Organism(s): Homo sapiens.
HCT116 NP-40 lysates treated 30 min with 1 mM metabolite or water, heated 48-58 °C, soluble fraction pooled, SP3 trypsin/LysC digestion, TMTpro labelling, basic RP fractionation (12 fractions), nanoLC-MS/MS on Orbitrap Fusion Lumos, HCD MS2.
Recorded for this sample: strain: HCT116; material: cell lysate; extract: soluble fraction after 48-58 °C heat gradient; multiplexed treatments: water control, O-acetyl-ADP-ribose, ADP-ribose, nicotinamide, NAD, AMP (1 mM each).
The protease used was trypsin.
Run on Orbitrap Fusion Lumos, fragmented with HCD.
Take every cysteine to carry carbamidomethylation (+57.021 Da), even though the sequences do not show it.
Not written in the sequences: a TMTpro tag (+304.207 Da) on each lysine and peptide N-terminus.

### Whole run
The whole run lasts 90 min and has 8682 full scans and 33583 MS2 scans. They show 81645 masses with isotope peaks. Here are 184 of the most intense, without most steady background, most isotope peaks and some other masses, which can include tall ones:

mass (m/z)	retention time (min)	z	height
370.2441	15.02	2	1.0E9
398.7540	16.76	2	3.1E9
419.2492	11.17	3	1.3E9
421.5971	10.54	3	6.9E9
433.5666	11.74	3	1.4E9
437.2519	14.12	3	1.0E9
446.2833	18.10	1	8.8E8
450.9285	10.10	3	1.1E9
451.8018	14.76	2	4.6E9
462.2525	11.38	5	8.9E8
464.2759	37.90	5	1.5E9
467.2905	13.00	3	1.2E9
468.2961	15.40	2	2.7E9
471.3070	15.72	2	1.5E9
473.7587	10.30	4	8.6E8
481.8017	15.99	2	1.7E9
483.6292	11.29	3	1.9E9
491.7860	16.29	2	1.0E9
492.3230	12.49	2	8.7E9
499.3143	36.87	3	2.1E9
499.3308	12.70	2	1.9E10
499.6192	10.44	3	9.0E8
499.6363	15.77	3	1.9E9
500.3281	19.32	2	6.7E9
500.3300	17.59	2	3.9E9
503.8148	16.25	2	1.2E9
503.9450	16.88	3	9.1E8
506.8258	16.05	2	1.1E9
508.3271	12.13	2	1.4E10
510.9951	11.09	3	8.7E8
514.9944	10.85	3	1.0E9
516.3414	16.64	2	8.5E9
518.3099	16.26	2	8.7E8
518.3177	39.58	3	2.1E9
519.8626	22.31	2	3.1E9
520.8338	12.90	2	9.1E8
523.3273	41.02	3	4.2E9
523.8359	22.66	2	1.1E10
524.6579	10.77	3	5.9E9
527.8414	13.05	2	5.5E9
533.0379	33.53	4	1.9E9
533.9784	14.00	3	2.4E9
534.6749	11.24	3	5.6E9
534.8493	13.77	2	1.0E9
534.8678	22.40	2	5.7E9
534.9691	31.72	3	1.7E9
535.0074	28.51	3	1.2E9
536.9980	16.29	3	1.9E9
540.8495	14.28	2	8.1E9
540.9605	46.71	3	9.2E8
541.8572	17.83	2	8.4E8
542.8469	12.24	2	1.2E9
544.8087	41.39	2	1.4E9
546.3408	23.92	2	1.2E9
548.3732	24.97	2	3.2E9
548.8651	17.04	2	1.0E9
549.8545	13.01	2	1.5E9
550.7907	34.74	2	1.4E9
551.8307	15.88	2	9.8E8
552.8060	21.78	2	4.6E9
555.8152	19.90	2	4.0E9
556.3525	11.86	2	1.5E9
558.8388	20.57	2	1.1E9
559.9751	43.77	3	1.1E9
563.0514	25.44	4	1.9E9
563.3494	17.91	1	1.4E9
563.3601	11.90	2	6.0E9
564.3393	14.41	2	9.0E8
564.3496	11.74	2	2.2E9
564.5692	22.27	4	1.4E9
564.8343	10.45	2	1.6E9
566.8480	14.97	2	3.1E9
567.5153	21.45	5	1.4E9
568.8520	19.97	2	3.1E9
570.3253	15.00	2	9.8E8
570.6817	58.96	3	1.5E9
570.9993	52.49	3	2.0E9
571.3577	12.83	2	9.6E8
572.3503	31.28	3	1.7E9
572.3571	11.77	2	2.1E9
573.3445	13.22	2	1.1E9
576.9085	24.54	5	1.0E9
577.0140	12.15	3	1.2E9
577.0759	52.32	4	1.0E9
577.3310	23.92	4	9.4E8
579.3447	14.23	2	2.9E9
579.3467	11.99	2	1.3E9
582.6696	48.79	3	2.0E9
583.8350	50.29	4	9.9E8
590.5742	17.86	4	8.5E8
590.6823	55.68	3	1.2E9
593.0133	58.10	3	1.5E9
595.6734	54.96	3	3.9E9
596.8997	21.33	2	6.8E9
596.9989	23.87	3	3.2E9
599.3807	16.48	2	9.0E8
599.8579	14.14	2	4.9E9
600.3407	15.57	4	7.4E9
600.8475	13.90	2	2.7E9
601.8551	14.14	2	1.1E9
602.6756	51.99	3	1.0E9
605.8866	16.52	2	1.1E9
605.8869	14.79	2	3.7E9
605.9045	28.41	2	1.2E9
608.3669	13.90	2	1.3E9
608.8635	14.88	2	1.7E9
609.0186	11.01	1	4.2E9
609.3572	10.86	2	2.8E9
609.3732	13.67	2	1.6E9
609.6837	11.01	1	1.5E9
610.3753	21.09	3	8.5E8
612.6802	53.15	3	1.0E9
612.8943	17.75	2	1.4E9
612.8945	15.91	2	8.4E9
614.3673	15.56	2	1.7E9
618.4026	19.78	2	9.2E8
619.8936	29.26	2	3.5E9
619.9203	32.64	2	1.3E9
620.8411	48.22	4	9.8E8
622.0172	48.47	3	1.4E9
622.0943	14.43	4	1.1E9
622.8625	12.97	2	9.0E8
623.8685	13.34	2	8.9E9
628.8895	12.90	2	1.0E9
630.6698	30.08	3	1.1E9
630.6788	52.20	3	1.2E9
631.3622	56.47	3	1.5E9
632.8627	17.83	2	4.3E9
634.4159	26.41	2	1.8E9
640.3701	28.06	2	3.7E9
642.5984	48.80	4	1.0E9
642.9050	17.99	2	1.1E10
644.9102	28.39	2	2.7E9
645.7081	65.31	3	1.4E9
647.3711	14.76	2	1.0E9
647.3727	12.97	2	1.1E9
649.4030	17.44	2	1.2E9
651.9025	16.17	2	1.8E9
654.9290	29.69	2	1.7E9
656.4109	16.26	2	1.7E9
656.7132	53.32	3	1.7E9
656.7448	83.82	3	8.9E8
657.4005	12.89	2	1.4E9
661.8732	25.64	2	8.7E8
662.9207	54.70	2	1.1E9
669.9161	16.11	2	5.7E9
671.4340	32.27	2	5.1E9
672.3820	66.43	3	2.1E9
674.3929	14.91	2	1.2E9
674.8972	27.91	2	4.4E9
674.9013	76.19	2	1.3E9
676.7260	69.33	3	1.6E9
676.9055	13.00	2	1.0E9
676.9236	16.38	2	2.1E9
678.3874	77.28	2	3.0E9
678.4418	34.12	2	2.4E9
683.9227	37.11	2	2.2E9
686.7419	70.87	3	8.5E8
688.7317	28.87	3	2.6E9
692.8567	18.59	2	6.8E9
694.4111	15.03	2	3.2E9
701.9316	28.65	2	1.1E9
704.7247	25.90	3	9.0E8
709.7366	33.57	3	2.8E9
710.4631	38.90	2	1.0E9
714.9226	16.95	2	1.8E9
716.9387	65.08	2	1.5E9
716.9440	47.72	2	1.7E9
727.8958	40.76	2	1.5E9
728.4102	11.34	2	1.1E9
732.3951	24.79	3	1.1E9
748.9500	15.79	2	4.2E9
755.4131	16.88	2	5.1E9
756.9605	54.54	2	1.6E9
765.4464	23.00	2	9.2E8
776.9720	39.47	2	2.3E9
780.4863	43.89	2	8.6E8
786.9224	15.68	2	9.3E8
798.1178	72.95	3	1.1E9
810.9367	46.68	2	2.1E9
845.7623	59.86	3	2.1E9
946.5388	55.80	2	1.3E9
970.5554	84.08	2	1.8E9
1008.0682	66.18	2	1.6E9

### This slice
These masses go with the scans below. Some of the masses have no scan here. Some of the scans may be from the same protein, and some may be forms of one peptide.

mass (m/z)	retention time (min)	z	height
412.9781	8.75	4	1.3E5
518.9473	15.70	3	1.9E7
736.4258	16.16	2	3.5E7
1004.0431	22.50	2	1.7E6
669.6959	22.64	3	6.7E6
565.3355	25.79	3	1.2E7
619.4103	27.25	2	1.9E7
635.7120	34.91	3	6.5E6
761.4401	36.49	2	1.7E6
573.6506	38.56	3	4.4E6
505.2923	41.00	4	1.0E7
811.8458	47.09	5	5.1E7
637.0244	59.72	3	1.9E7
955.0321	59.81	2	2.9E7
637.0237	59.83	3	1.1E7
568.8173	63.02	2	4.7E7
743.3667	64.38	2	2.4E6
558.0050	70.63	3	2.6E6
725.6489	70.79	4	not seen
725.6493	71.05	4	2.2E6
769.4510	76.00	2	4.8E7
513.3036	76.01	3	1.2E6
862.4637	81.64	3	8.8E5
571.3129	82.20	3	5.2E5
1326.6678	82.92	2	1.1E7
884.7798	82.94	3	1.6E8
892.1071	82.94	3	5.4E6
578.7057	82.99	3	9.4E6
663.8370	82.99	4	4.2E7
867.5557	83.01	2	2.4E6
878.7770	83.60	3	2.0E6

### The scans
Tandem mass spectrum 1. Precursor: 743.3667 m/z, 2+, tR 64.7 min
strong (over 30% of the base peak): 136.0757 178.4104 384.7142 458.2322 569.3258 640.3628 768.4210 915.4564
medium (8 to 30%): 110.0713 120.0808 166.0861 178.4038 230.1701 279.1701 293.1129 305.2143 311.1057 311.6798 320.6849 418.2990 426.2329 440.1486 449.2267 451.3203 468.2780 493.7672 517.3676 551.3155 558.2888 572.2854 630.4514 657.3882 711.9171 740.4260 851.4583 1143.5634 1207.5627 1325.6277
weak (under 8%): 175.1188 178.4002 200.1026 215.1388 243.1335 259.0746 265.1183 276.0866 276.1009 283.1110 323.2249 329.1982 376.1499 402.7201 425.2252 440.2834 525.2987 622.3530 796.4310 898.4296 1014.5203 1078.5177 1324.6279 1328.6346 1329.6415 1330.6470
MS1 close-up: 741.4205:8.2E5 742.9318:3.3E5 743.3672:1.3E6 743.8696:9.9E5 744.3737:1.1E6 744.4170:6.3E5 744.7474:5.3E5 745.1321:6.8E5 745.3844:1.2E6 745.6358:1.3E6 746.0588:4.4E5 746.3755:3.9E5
Interpretation: YTAQM[+15.9949]YELF - 99%
Source protein: Serine/threonine-protein phosphatase 5 (PPP5C, P53041)
Assigned peaks:
166.0861 y1
279.1701 y2
468.2780 b1
569.3258 b2
640.3628 b3
768.4210 b4
915.4564 b5
1078.5177 b6
1207.5627 b7
551.3155 b2-H2O
622.3530 b3-H2O
851.4583 b5-CH4SO
898.4296 b5-NH3
1014.5203 b6-CH4SO
1143.5634 b7-CH4SO
440.2834 a1
740.4260 a4
440.1486 int M[+15.9949]YE
120.0808 imm F
136.0757 imm Y
305.2143 cleaved tag

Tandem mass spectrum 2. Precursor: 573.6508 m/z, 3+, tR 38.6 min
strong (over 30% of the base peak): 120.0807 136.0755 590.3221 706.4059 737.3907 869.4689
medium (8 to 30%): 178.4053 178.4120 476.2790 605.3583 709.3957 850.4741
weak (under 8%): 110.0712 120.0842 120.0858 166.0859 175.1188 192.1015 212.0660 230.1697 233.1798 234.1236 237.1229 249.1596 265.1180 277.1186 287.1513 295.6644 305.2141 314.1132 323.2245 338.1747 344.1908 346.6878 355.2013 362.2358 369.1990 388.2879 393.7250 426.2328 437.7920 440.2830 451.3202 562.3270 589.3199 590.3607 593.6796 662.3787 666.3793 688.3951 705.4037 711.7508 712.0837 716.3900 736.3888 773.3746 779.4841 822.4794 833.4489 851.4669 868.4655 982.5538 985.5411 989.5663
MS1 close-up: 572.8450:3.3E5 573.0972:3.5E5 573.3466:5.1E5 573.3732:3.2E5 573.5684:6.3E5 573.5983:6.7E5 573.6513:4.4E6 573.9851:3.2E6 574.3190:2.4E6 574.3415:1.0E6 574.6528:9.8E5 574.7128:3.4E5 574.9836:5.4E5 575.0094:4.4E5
Interpretation: GNNFLYTN[-17.0265]GK - 75%
Source protein: WD repeat-containing protein 1 (WDR1, O75083), if the peptide is right
Assigned peaks:
451.3202 y1
605.3583 y3
706.4059 y4
869.4689 y5
982.5538 y6
362.2358 b1
476.2790 b2
590.3221 b3
737.3907 b4
850.4741 b5
688.3951 y4-H2O
851.4669 y5-H2O
426.2328 y5-H2O++
833.4489 b5-NH3
562.3270 a3
709.3957 a4
822.4794 a5
237.1229 int YT-CO
265.1180 int YT
120.0807 imm F
136.0755 imm Y
305.2141 cleaved tag

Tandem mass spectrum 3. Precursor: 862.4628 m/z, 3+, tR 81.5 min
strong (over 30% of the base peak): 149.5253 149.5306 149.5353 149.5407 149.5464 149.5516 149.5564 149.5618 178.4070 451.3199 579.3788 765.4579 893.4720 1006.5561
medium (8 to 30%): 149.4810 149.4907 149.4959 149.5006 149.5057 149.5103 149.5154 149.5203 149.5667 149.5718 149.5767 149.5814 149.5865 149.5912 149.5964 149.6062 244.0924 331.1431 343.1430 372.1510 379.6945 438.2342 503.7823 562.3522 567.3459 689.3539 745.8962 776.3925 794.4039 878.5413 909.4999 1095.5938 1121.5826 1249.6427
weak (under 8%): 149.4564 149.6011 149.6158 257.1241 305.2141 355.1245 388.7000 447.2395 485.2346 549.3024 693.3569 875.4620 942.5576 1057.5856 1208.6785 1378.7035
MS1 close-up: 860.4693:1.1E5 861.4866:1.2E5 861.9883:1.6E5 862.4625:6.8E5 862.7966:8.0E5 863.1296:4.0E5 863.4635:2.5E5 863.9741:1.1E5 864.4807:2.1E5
Interpretation: PM[+15.9949]GSTVLDQQLGCLWQK - 95%
Source protein: WD repeat-containing protein 1 (WDR1, O75083)
Assigned peaks:
451.3199 y1
579.3788 y2
765.4579 y3
878.5413 y4
1095.5938 y6
1208.6785 y7
549.3024 b2
693.3569 b4
794.4039 b5
893.4720 b6
1006.5561 b7
1121.5826 b8
1249.6427 b9
562.3522 y2-NH3
776.3925 b5-H2O
875.4620 b6-H2O
942.5576 b7-CH4SO
1057.5856 b8-CH4SO
331.1431 int LGC
372.1510 int DQQ
485.2346 int LDQQ
305.2141 cleaved tag

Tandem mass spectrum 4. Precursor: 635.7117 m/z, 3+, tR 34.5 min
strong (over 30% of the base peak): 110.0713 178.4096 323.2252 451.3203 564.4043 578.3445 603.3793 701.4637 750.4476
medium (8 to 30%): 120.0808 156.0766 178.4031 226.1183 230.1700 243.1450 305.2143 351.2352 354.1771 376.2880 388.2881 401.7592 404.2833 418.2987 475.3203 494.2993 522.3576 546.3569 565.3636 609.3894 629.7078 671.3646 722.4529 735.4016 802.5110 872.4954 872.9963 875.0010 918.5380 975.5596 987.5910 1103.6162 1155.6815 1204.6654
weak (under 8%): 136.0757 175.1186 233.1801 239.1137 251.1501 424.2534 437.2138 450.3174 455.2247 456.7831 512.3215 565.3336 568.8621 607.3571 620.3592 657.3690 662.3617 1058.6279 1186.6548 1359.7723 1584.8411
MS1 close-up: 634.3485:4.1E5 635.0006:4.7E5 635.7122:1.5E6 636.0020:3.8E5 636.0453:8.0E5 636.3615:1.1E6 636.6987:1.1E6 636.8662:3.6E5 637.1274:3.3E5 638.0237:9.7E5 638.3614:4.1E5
Interpretation: VAAGFPAGQTHLK - 99%
Source protein: Deoxyribose-phosphate aldolase (DERA, Q9Y315)
Assigned peaks:
451.3203 y1
564.4043 y2
701.4637 y3
351.2352 y3++
802.5110 y4
401.7592 y4++
987.5910 y6
494.2993 y6++
1058.6279 y7
1155.6815 y8
578.3445 y8++
1359.7723 y10
404.2833 b1
475.3203 b2
546.3569 b3
603.3793 b4
750.4476 b5
918.5380 b7
975.5596 b8
1103.6162 b9
1204.6654 b10
671.3646 b11++
456.7831 y5-H2O++
1186.6548 b10-H2O
662.3617 b11-H2O++
376.2880 a1
722.4529 a5
629.7078 precursor-H2O+++
226.1183 int PAG
239.1137 int TH
251.1501 int HL
354.1771 int PAGQ
455.2247 int PAGQT
110.0713 imm H
120.0808 imm F
305.2143 cleaved tag

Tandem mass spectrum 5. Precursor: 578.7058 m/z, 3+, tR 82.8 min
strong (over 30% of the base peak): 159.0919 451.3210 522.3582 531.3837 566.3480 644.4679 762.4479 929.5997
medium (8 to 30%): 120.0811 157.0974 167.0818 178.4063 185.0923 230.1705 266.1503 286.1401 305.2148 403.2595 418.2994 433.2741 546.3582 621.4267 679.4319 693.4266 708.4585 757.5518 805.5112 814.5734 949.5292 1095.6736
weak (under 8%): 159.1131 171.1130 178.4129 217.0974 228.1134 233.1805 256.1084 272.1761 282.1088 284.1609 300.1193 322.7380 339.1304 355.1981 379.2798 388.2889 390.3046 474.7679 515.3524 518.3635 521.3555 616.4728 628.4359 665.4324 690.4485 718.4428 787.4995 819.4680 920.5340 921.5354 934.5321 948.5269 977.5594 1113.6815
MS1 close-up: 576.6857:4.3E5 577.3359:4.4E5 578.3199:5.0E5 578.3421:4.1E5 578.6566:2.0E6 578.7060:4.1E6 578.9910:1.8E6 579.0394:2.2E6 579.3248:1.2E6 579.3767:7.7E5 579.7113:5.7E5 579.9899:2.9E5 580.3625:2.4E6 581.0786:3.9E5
Interpretation: ILLIGDPSVAK - 99%
Source protein: DNA replication licensing factor MCM3 (MCM3, P25205)
Assigned peaks:
451.3210 y1
522.3582 y2
621.4267 y3
708.4585 y4
805.5112 y5
403.2595 y5++
920.5340 y6
977.5594 y7
418.2994 b1
531.3837 b2
644.4679 b3
757.5518 b4
814.5734 b5
929.5997 b6
1113.6815 b8
690.4485 y4-H2O
787.4995 y5-H2O
1095.6736 b8-H2O
390.3046 a1
616.4728 a3
157.0974 int PS-CO
167.0818 int PS-H2O
171.1130 int IG
185.0923 int PS
266.1503 int PSV-H2O
282.1088 int DPS-H2O
284.1609 int PSV
286.1401 int IGD
300.1193 int DPS
355.1981 int PSVA
305.2148 cleaved tag

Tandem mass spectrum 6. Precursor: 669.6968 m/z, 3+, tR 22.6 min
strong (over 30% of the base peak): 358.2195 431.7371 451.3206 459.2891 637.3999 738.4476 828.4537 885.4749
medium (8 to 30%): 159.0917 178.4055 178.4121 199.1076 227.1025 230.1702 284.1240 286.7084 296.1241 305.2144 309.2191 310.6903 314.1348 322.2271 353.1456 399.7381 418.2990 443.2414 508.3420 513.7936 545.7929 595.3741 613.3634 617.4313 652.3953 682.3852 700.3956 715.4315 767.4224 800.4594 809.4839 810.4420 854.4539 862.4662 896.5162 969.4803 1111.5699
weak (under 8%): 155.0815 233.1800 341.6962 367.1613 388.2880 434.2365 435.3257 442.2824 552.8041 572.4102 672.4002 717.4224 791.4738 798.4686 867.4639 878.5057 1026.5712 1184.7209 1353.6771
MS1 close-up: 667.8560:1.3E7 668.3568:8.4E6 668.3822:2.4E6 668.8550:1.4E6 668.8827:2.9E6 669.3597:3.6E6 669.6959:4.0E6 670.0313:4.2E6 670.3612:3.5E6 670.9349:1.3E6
Interpretation: PGPGSQGPESATWK - 99%
Source protein: Capping protein, Arp2/3 and myosin-I linker protein 2 (CARMIL2, Q6F5E8)
Assigned peaks:
451.3206 y1
637.3999 y2
738.4476 y3
809.4839 y4
896.5162 y5
459.2891 b2
613.3634 b4
700.3956 b5
828.4537 b6
885.4749 b7
1111.5699 b9
310.6903 y2-NH3++
791.4738 y4-H2O
878.5057 y5-H2O
552.8041 y7-H2O++
682.3852 b5-H2O
810.4420 b6-H2O
867.4639 b7-H2O
672.4002 a5
800.4594 a6
155.0815 int GP
199.1076 int PE-CO
227.1025 int PE
284.1240 int GPE
296.1241 int PES-H2O
314.1348 int PES
159.0917 imm W
305.2144 cleaved tag

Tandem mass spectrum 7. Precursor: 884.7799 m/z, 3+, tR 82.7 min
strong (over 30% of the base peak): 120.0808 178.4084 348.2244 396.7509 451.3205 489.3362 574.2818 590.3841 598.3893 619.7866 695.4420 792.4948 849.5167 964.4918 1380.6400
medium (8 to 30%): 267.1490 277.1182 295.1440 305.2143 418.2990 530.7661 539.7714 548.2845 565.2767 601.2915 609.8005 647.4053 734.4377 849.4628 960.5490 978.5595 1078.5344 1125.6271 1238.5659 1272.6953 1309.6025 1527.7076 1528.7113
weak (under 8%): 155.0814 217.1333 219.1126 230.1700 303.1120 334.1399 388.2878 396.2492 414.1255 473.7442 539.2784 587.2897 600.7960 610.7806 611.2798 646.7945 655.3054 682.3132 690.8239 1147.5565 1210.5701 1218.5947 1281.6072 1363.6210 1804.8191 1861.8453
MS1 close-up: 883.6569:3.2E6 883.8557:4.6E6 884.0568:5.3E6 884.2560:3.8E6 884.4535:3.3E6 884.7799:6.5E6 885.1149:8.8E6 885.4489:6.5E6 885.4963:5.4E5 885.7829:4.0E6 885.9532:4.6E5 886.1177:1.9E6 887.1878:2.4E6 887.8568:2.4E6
Interpretation: LATGSDDNCAAFFEGPPFK - 99%
Source protein: WD repeat-containing protein 1 (WDR1, O75083)
Assigned peaks:
451.3205 y1
598.3893 y2
695.4420 y3
348.2244 y3++
792.4948 y4
396.7509 y4++
849.5167 y5
978.5595 y6
1125.6271 y7
1272.6953 y8
418.2990 b1
489.3362 b2
590.3841 b3
647.4053 b4
734.4377 b5
849.4628 b6
964.4918 b7
1078.5344 b8
1238.5659 b9
1309.6025 b10
1380.6400 b11
1527.7076 b12
960.5490 y6-H2O
1363.6210 b11-NH3
1210.5701 a9
1281.6072 a10
155.0814 int GP
219.1126 int AF
267.1490 int FF-CO
277.1182 int FE
295.1440 int FF
303.1120 int CAA
334.1399 int FEG
120.0808 imm F
305.2143 cleaved tag
1528.7113 b12 M+1

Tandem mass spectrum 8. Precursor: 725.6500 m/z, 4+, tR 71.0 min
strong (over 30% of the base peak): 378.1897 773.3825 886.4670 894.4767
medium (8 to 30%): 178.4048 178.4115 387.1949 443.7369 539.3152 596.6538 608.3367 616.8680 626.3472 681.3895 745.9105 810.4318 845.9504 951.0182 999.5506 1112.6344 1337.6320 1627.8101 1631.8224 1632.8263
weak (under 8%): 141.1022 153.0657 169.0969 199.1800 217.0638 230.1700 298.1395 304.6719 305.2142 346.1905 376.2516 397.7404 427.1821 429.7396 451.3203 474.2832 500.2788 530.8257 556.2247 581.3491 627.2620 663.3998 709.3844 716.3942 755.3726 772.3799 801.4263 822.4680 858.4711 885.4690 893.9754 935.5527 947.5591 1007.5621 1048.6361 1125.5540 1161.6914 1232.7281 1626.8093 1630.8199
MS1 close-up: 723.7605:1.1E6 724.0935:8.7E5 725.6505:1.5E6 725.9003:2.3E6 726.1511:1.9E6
Interpretation: AYSM[+15.9949]ILLPAEEEATLGARPDK - 99%
Source protein: Capping protein, Arp2/3 and myosin-I linker protein 2 (CARMIL2, Q6F5E8)
Assigned peaks:
451.3203 y1
663.3998 y3
947.5591 y6
474.2832 y6++
530.8257 y7++
1161.6914 y8
581.3491 y8++
1232.7281 y9
616.8680 y9++
681.3895 y10++
745.9105 y11++
810.4318 y12++
845.9504 y13++
894.4767 y14++
596.6538 y14+++
951.0182 y15++
1007.5621 y16++
376.2516 b1
539.3152 b2
626.3472 b3
773.3825 b4
886.4670 b5
999.5506 b6
1112.6344 b7
801.4263 y12-H2O++
885.4690 y14-H2O++
608.3367 b3-H2O
709.3844 b4-CH4SO
755.3726 b4-H2O
822.4680 b5-CH4SO
935.5527 b6-CH4SO
1048.6361 b7-CH4SO
858.4711 a5
141.1022 int PA-CO
169.0969 int PA
298.1395 int PAE
427.1821 int PAEE
556.2247 int PAEEE
627.2620 int PAEEEA
305.2142 cleaved tag

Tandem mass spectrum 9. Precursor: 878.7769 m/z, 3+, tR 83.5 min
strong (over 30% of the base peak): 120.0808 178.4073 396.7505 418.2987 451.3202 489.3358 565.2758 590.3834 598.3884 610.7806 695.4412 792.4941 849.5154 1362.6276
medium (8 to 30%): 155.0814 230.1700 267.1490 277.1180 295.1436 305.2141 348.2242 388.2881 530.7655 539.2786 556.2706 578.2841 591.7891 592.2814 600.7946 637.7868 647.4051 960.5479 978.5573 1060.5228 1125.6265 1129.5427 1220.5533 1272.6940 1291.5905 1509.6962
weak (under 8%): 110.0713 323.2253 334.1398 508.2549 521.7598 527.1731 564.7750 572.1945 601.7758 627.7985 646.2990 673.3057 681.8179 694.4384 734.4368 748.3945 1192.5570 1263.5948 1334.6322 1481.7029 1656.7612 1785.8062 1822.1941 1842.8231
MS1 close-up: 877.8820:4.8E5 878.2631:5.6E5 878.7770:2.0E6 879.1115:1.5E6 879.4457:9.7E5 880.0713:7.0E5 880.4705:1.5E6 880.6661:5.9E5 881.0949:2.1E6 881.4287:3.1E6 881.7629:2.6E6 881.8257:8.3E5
Interpretation: LATGSD[-18.0106]DNCAAFFEGPPFK - 45%; LATGSDD[-18.0106]NCAAFFEGPPFK - 45%
Source protein: WD repeat-containing protein 1 (WDR1, O75083)
Assigned peaks, taking the likeliest candidate:
451.3202 y1
598.3884 y2
695.4412 y3
348.2242 y3++
792.4941 y4
396.7505 y4++
849.5154 y5
978.5573 y6
1125.6265 y7
1272.6940 y8
418.2987 b1
489.3358 b2
590.3834 b3
647.4051 b4
734.4368 b5
1060.5228 b8
1220.5533 b9
1291.5905 b10
1362.6276 b11
1509.6962 b12
1656.7612 b13
1785.8062 b14
1842.8231 b15
960.5479 y6-H2O
1192.5570 a9
1263.5948 a10
1334.6322 a11
1481.7029 a12
155.0814 int GP
267.1490 int FF-CO
277.1180 int FE
295.1436 int FF
334.1398 int FEG
120.0808 imm F
305.2141 cleaved tag

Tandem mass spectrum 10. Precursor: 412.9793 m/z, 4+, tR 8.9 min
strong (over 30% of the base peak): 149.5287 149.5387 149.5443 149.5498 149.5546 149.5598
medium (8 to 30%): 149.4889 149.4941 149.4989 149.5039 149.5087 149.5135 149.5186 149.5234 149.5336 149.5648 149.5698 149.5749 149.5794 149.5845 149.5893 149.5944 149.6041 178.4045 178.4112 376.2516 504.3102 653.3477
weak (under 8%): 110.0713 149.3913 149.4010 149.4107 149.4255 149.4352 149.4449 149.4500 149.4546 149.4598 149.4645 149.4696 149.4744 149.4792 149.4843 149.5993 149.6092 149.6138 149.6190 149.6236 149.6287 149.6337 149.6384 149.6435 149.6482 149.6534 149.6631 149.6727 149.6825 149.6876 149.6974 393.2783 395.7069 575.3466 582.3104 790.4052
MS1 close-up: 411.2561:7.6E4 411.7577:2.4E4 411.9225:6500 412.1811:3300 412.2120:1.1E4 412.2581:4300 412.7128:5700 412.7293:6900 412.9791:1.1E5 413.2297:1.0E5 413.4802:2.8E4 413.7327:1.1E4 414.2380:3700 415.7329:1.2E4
Interpretation: AQAAAAAHAAQAHR - 65%
Source protein: Phosphatidylinositol 4-kinase type 2-alpha (PI4K2A, Q9BTU6), if the peptide is right
Assigned peaks:
582.3104 y5
653.3477 y6
790.4052 y7
395.7069 y7++
376.2516 b1
504.3102 b2
575.3466 b3
110.0713 imm H

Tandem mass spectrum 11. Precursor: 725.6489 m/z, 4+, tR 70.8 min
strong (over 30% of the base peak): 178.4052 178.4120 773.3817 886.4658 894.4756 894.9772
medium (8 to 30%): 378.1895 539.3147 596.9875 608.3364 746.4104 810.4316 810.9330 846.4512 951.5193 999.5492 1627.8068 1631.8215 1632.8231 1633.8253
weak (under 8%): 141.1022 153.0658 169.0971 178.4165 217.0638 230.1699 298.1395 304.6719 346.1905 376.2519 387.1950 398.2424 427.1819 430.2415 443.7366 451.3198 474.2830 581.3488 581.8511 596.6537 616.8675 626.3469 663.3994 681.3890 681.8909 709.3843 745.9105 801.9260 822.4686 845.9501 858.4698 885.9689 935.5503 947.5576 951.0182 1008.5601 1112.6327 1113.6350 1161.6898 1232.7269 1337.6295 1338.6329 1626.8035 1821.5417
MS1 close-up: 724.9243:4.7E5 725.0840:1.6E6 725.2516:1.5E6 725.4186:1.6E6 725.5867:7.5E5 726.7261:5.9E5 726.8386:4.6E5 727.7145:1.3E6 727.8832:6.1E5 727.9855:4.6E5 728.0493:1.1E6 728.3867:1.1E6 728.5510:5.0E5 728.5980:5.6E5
The same precursor as scan 8 and at about the same time. The peaks in common include scan 8's y9++, y10++, y11++, y12++, y13++, y14++, y14+++ and y15++.
Interpretation: AYSM[+15.9949]ILLPAEEEATLGARPDK - 99%
Source protein: Capping protein, Arp2/3 and myosin-I linker protein 2 (CARMIL2, Q6F5E8)
Assigned peaks:
451.3198 y1
663.3994 y3
947.5576 y6
474.2830 y6++
1161.6898 y8
581.3488 y8++
1232.7269 y9
616.8675 y9++
681.3890 y10++
745.9105 y11++
810.4316 y12++
845.9501 y13++
894.4756 y14++
596.6537 y14+++
951.0182 y15++
376.2519 b1
539.3147 b2
626.3469 b3
773.3817 b4
886.4658 b5
999.5492 b6
1112.6327 b7
885.9689 y14-NH3++
608.3364 b3-H2O
709.3843 b4-CH4SO
822.4686 b5-CH4SO
935.5503 b6-CH4SO
858.4698 a5
141.1022 int PA-CO
169.0971 int PA
298.1395 int PAE
427.1819 int PAEE
581.8511 y8++ M+1
596.9875 y14+++ M+1
681.8909 y10++ M+1
746.4104 y11++ M+1
810.9330 y12++ M+1
894.9772 y14++ M+1
951.5193 y15++ M+1
1113.6350 b7 M+1

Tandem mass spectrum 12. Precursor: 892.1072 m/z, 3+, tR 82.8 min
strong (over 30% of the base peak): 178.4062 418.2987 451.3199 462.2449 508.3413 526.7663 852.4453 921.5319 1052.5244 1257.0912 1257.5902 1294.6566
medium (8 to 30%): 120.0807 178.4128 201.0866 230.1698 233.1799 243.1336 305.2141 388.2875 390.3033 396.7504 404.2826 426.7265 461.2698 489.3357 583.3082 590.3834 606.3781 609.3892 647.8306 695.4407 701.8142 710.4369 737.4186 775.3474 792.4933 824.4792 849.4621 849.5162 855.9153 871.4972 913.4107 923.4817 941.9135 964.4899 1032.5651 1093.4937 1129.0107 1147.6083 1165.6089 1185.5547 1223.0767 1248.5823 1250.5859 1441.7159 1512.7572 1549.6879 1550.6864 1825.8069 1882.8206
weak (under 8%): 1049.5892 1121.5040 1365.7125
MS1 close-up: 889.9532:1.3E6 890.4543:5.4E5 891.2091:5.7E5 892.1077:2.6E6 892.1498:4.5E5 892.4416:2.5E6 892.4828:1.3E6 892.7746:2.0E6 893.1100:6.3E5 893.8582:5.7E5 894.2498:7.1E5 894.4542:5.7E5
Relative to scan 7, this peptide measures about 21.98 Da heavier. Shared peaks include scan 7's b3, b6, b7, y1, y3, y4, y4++ and y5. Moved by the same mass: that scan's y7 to 1147.6083.
Interpretation: LATGSDDNCAAFFEGPPFK, carrying a sodium ion in place of a proton (+21.982 Da) at an undetermined site - 90%
Source protein: WD repeat-containing protein 1 (WDR1, O75083)
Assigned peaks:
451.3199 y1
695.4407 y3
792.4933 y4
396.7504 y4++
849.5162 y5
1147.6083 y7
1365.7125 y9
855.9153 y12++
1093.4937 y17++
1129.0107 y18++
418.2987 b1
489.3357 b2
590.3834 b3
849.4621 b6
964.4899 b7
1825.8069 b14
1882.8206 b15
390.3033 a1
120.0807 imm F
305.2141 cleaved tag

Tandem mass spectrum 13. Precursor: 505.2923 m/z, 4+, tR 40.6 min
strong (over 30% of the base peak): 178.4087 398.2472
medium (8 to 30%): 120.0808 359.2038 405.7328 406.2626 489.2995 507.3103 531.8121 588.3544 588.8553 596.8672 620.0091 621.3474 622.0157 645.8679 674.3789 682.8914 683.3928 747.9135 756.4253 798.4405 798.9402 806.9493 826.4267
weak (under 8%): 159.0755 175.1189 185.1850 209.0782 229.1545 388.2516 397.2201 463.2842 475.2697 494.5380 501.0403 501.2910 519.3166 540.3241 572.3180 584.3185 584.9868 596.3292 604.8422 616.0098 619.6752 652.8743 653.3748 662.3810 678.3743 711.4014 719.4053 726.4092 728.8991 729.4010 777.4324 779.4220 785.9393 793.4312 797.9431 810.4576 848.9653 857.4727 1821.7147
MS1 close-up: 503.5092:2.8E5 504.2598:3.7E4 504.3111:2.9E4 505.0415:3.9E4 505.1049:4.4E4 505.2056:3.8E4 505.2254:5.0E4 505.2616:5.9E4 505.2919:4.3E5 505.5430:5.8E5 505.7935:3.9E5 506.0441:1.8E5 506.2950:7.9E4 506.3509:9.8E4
Interpretation: TTFGDLLRPPTRPSR - 99%
Source protein: Capping protein, Arp2/3 and myosin-I linker protein 2 (CARMIL2, Q6F5E8)
Assigned peaks:
175.1189 y1
359.2038 y3
810.4576 y7
405.7328 y7++
540.3241 y9++
596.8672 y10++
398.2472 y10+++
682.8914 y12++
756.4253 y13++
806.9493 y14++
406.2626 b1
507.3103 b2
711.4014 b4
826.4267 b5
653.3748 b9++
793.4312 y7-NH3
397.2201 y7-NH3++
475.2697 y8-NH3++
531.8121 y9-NH3++
588.3544 y10-NH3++
645.8679 y11-NH3++
674.3789 y12-NH3++
747.9135 y13-NH3++
797.9431 y14-H2O++
798.4405 y14-NH3++
489.2995 b2-H2O
501.0403 precursor-NH3++++
120.0808 imm F
501.2910 precursor-NH3++++ M+1
588.8553 y10-NH3++ M+1
683.3928 y12++ M+1
798.9402 y14-NH3++ M+1

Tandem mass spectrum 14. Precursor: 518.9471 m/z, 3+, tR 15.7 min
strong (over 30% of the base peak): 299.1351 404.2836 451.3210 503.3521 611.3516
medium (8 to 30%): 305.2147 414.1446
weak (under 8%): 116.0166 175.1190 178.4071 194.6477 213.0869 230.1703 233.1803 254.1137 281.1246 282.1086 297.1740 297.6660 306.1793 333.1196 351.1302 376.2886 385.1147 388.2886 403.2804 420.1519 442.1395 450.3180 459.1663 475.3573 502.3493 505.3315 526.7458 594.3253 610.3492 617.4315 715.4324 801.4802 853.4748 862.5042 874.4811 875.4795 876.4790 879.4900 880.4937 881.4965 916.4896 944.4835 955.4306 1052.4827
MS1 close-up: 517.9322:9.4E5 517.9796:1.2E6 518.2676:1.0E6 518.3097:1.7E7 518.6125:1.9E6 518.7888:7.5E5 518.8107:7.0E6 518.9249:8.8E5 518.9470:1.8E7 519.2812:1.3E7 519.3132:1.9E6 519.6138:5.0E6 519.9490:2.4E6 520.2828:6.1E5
Interpretation: VVPDS[-18.0106]CCK - 80%; VVPD[-18.0106]SCCK - 10%
Source protein: CD151 antigen (CD151, P48509)
Assigned peaks, taking the likeliest candidate:
451.3210 y1
611.3516 y2
306.1793 y2++
955.4306 y5
1052.4827 y6
526.7458 y6++
404.2836 b1
503.3521 b2
715.4324 b4
944.4835 b6
594.3253 y2-NH3
297.6660 y2-NH3++
376.2886 a1
475.3573 a2
916.4896 a6
213.0869 int PD
282.1086 int PDS[-18.0106]
442.1395 int PDS[-18.0106]C
305.2147 cleaved tag

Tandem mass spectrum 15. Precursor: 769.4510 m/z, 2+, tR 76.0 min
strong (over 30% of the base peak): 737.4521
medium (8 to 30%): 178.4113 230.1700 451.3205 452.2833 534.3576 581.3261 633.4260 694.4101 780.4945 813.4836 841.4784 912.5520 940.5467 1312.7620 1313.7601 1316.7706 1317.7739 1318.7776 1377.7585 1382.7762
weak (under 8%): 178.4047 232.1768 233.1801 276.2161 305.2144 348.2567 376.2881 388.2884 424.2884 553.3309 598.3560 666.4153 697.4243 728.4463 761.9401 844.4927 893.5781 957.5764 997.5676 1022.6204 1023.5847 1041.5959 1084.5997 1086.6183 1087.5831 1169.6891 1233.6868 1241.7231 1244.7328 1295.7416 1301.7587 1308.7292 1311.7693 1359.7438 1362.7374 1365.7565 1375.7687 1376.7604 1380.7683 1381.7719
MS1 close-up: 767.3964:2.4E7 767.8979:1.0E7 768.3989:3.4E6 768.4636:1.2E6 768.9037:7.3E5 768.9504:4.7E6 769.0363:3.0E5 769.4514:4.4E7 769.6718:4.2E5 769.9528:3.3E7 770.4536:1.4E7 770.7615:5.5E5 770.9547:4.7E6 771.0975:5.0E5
Interpretation: FELFVM[+15.9949]K - 99%
Source protein: Lysine--tRNA ligase (KARS1, Q15046)
Assigned peaks:
451.3205 y1
598.3560 y2
697.4243 y3
844.4927 y4
957.5764 y5
1086.6183 y6
452.2833 b1
581.3261 b2
694.4101 b3
841.4784 b4
940.5467 b5
1087.5831 b6
534.3576 y2-CH4SO
633.4260 y3-CH4SO
780.4945 y4-CH4SO
893.5781 y5-CH4SO
1022.6204 y6-CH4SO
1023.5847 b6-CH4SO
424.2884 a1
553.3309 a2
666.4153 a3
813.4836 a4
912.5520 a5
737.4521 precursor-CH4SO++
305.2144 cleaved tag

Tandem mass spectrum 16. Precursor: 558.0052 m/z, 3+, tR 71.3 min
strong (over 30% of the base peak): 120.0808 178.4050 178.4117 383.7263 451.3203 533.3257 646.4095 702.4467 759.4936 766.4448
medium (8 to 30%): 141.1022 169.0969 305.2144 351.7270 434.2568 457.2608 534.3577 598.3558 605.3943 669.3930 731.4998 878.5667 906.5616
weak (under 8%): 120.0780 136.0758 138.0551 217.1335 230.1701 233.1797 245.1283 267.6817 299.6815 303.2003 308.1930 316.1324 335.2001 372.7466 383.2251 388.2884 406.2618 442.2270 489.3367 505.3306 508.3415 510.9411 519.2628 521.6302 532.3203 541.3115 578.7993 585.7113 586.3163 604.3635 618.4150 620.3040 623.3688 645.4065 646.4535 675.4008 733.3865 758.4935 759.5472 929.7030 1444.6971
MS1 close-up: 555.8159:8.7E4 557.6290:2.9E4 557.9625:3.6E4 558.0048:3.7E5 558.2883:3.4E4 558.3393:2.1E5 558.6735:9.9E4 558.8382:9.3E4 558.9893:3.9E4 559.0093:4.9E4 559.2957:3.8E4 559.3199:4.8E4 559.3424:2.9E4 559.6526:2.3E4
Interpretation: EVLLFPAM[+15.9949]K - 99%
Source protein: Lysine--tRNA ligase (KARS1, Q15046)
Assigned peaks:
451.3203 y1
598.3558 y2
299.6815 y2++
669.3930 y3
335.2001 y3++
766.4448 y4
383.7263 y4++
457.2608 y5++
434.2568 b1
533.3257 b2
646.4095 b3
759.4936 b4
906.5616 b5
534.3577 y2-CH4SO
267.6817 y2-CH4SO++
605.3943 y3-CH4SO
303.2003 y3-CH4SO++
702.4467 y4-CH4SO
351.7270 y4-CH4SO++
406.2618 a1
505.3306 a2
618.4150 a3
731.4998 a4
878.5667 a5
141.1022 int PA-CO
169.0969 int PA
217.1335 int FP-CO
245.1283 int FP
316.1324 int PAM[+15.9949]
120.0808 imm F
305.2144 cleaved tag

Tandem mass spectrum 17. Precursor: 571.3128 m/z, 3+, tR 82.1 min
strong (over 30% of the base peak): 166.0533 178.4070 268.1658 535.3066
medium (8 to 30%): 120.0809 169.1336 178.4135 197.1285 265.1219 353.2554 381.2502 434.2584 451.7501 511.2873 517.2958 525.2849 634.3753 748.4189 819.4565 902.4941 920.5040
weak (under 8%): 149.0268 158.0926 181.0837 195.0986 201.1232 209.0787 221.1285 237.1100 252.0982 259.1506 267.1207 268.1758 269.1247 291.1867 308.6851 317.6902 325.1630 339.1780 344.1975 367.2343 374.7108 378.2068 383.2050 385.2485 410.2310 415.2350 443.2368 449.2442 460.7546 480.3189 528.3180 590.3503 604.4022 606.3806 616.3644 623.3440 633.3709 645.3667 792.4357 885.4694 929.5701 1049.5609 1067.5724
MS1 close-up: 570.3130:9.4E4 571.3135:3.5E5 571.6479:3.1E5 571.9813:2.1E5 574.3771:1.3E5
Interpretation: ETVNATFPVAIVM[+15.9949] - 99%
Source protein: Deoxyribose-phosphate aldolase (DERA, Q9Y315)
Assigned peaks:
166.0533 y1
265.1219 y2
378.2068 y3
449.2442 y4
645.3667 y6
792.4357 y7
434.2584 b1
535.3066 b2
634.3753 b3
748.4189 b4
819.4565 b5
920.5040 b6
1067.5724 b7
201.1232 y2-CH4SO
385.2485 y4-CH4SO
517.2958 b2-H2O
616.3644 b3-H2O
902.4941 b6-H2O
1049.5609 b7-H2O
606.3806 a3
169.1336 int PV-CO
197.1285 int PV
268.1658 int PVA
344.1975 int FPV
381.2502 int PVAI
415.2350 int FPVA
480.3189 int PVAIV
120.0809 imm F

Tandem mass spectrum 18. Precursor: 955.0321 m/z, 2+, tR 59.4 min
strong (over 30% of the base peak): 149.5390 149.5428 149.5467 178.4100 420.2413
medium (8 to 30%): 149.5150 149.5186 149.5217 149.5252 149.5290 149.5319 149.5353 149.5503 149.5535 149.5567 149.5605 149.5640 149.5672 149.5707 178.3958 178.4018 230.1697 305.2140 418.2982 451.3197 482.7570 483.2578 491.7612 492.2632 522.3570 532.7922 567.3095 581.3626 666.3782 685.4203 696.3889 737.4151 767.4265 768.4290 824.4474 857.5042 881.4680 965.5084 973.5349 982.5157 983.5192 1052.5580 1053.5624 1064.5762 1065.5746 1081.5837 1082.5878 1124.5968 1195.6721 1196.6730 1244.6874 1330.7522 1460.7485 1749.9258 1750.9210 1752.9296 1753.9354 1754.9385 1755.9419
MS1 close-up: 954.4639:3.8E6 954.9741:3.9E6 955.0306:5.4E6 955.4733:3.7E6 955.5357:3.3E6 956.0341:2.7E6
Interpretation: DFVASIDATYAK - 90%
Source protein: DNA replication licensing factor MCM3 (MCM3, P25205)
Assigned peaks:
451.3197 y1
522.3570 y2
685.4203 y3
857.5042 y5
420.2413 b1
567.3095 b2
666.3782 b3
737.4151 b4
824.4474 b5
1052.5580 b7
305.2140 cleaved tag

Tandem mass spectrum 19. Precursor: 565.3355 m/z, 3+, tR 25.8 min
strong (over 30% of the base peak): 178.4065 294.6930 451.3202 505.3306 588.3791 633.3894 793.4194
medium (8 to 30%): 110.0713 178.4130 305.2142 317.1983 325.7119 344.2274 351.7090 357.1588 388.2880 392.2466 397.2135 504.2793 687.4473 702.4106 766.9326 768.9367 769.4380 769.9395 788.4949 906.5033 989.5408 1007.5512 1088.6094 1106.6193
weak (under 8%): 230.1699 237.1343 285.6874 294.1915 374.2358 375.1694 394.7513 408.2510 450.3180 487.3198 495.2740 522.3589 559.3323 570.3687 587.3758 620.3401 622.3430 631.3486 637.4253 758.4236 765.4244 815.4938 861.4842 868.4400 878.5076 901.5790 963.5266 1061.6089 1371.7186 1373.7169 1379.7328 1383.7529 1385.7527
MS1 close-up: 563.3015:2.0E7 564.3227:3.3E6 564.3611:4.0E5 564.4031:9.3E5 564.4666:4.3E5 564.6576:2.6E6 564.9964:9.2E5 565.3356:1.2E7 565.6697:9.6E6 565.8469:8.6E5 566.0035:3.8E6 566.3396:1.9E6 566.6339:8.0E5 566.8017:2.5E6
Interpretation: SIQCLTVHK - 99%
Source protein: WD repeat-containing protein 1 (WDR1, O75083)
Assigned peaks:
451.3202 y1
588.3791 y2
294.6930 y2++
687.4473 y3
344.2274 y3++
788.4949 y4
394.7513 y4++
901.5790 y5
1061.6089 y6
392.2466 b1
505.3306 b2
633.3894 b3
793.4194 b4
906.5033 b5
1007.5512 b6
1106.6193 b7
622.3430 b8++
570.3687 y2-H2O
487.3198 b2-H2O
989.5408 b6-H2O
1088.6094 b7-H2O
765.4244 a4
878.5076 a5
559.3323 precursor-H2O+++
237.1343 int VH
357.1588 int CLT-H2O
375.1694 int CLT
110.0713 imm H
305.2142 cleaved tag

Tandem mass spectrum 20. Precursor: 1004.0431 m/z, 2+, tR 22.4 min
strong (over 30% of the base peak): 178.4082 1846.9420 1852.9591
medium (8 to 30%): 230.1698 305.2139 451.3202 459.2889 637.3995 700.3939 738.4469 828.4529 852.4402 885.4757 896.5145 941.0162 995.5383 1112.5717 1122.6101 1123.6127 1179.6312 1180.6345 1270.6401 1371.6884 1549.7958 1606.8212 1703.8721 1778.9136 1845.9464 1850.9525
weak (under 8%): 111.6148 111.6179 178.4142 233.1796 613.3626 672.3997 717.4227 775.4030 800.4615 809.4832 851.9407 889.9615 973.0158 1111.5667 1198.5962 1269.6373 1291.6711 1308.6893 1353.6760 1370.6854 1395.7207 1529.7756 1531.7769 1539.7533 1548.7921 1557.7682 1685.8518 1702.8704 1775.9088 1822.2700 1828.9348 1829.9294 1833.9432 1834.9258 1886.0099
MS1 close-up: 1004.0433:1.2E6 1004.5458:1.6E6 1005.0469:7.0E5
Same neutral mass as scan 6, in a different charge state and at about the same time. Shared peaks include that scan's b6, b7, b9, y1, y2, y3, y4 and y5.
Interpretation: PGPGSQGPESATWK - 99%
Source protein: Capping protein, Arp2/3 and myosin-I linker protein 2 (CARMIL2, Q6F5E8)
Assigned peaks:
451.3202 y1
637.3995 y2
738.4469 y3
809.4832 y4
896.5145 y5
1122.6101 y7
1179.6312 y8
1548.7921 y12
459.2889 b2
613.3626 b4
700.3939 b5
828.4529 b6
885.4757 b7
1111.5667 b9
1198.5962 b10
1269.6373 b11
1370.6854 b12
1531.7769 y12-NH3
672.3997 a5
800.4615 a6
305.2139 cleaved tag
1112.5717 b9 M+1
1123.6127 y7 M+1

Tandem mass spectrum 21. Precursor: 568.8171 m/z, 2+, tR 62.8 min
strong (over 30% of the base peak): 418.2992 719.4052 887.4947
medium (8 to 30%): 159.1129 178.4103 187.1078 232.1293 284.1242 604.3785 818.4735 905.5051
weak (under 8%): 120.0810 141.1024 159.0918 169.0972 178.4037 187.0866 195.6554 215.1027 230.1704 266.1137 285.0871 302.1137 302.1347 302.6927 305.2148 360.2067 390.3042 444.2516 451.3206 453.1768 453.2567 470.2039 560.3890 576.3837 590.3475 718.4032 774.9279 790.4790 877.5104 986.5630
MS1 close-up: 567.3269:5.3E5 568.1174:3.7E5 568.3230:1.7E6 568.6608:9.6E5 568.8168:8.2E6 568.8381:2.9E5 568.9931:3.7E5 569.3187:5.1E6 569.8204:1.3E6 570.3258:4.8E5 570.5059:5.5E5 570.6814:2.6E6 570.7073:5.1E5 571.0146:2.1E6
Interpretation: IWDVSVN - 98%
Source protein: WD repeat-containing protein 1 (WDR1, O75083)
Assigned peaks:
232.1293 y2
418.2992 b1
604.3785 b2
719.4052 b3
818.4735 b4
905.5051 b5
215.1027 y2-NH3
302.1347 y3-NH3
887.4947 b5-H2O
986.5630 b6-H2O
390.3042 a1
576.3837 a2
790.4790 a4
877.5104 a5
159.1129 int VS-CO
169.0972 int VS-H2O
187.1078 int VS
302.1137 int WD
159.0918 imm W
305.2148 cleaved tag

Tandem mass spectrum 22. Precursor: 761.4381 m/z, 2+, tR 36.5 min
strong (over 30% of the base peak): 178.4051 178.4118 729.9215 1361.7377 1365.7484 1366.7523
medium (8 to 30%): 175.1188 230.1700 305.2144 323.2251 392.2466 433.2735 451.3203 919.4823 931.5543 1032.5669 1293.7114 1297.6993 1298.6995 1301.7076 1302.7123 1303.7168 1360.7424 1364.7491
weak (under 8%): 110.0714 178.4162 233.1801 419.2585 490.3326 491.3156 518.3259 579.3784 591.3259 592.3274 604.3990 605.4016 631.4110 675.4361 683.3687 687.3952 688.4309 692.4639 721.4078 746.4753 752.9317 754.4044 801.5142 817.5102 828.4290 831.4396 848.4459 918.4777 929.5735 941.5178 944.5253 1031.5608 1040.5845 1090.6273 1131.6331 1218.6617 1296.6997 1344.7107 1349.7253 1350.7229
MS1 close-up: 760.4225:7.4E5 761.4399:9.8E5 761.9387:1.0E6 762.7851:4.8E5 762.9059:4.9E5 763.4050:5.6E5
Interpretation: SVLAAANPVYGR - 90%
Source protein: DNA replication licensing factor MCM3 (MCM3, P25205)
Assigned peaks:
175.1188 y1
591.3259 y5
918.4777 y9
1031.5608 y10
392.2466 b1
491.3156 b2
604.3990 b3
675.4361 b4
746.4753 b5
817.5102 b6
931.5543 b7
752.9317 precursor-NH3++
305.2144 cleaved tag

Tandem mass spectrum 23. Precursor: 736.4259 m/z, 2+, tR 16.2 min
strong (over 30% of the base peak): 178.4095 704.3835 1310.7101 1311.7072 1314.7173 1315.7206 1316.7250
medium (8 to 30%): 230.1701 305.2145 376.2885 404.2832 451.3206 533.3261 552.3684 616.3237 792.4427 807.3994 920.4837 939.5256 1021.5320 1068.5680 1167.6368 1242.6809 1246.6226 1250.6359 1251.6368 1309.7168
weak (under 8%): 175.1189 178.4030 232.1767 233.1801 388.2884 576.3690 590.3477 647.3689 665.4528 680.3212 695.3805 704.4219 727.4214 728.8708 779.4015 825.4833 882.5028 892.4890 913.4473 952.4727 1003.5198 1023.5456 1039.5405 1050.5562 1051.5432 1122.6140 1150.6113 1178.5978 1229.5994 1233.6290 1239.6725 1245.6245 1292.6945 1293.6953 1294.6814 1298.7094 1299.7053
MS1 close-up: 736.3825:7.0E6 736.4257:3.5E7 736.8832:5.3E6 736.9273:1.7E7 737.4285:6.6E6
Interpretation: VEGGCITK - 80%; VEGGCLTK - 15%
Source protein: CD151 antigen (CD151, P48509) (or a close relative)
Assigned peaks, taking the likeliest candidate:
451.3206 y1
552.3684 y2
665.4528 y3
825.4833 y4
882.5028 y5
939.5256 y6
1068.5680 y7
404.2832 b1
533.3261 b2
590.3477 b3
647.3689 b4
807.3994 b5
920.4837 b6
1021.5320 b7
1050.5562 y7-H2O
1051.5432 y7-NH3
1003.5198 b7-H2O
376.2885 a1
779.4015 a5
892.4890 a6
727.4214 precursor-H2O++
305.2145 cleaved tag

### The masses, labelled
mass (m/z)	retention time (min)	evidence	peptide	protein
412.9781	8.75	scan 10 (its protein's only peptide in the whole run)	AQAAAAAHAAQAHR (uncertain)	PI4K2A, if the peptide is right (rests on one peptide)
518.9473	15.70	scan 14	VVPDS[-18.0106]CCK (site uncertain)	CD151
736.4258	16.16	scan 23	VEGGCITK (I or L uncertain)	CD151 (or a close relative)
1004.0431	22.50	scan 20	PGPGSQGPESATWK	CARMIL2
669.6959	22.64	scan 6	PGPGSQGPESATWK	CARMIL2
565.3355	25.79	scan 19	SIQCLTVHK	WDR1
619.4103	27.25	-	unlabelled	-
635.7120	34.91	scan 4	VAAGFPAGQTHLK	DERA
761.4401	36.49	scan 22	SVLAAANPVYGR	MCM3
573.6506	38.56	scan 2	GNNFLYTN[-17.0265]GK (uncertain)	WDR1, if the peptide is right
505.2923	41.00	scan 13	TTFGDLLRPPTRPSR	CARMIL2
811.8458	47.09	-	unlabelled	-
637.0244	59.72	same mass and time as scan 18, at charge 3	DFVASIDATYAK	MCM3
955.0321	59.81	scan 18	DFVASIDATYAK	MCM3
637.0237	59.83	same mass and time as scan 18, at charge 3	DFVASIDATYAK	MCM3
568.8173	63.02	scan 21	IWDVSVN	WDR1
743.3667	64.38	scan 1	YTAQM[+15.9949]YELF	PPP5C
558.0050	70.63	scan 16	EVLLFPAM[+15.9949]K	KARS1
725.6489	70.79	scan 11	AYSM[+15.9949]ILLPAEEEATLGARPDK	CARMIL2
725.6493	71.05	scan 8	AYSM[+15.9949]ILLPAEEEATLGARPDK	CARMIL2
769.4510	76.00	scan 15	FELFVM[+15.9949]K	KARS1
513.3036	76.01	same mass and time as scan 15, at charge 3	FELFVM[+15.9949]K	KARS1
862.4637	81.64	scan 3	PM[+15.9949]GSTVLDQQLGCLWQK	WDR1
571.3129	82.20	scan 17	ETVNATFPVAIVM[+15.9949]	DERA
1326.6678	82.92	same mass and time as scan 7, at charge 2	LATGSDDNCAAFFEGPPFK	WDR1
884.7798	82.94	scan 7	LATGSDDNCAAFFEGPPFK	WDR1
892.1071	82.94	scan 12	LATGSDDNCAAFFEGPPFK with a sodium ion in place of a proton (+21.982 Da) (unlocalised)	WDR1
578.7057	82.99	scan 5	ILLIGDPSVAK	MCM3
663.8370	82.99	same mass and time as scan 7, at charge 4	LATGSDDNCAAFFEGPPFK	WDR1
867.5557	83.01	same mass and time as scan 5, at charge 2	ILLIGDPSVAK	MCM3
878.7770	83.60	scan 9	LATGSD[-18.0106]DNCAAFFEGPPFK (site uncertain)	WDR1

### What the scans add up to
- Scans 3, 7, 9, 12, 19 and 21: 4 peptides of WD repeat-containing protein 1 (WDR1, O75083). These scans cover residues 162-180, 260-266, 273-289 and 322-330 of its 606 residues. Scan 2 may belong here too.
- Scans 4 and 17: 2 peptides of Deoxyribose-phosphate aldolase (DERA, Q9Y315). These scans cover residues 125-137 and 224-236 of its 318 residues.
- Scans 5, 18 and 22: 3 peptides of DNA replication licensing factor MCM3 (MCM3, P25205). These scans cover residues 82-93, 341-351 and 447-458 of its 808 residues.
- Scans 6, 8, 11, 13 and 20: 3 peptides of Capping protein, Arp2/3 and myosin-I linker protein 2 (CARMIL2, Q6F5E8). These scans cover residues 1130-1144, 1174-1194 and 1277-1290 of its 1435 residues.
- Scans 14 and 23: 2 peptides of CD151 antigen (CD151, P48509). These scans cover residues 179-186 and 204-211 of its 253 residues. 1 of the peptides could also come from a close relative.
- Scans 15 and 16: 2 peptides of Lysine--tRNA ligase (KARS1, Q15046). These scans cover residues 486-492 and 566-574 of its 597 residues.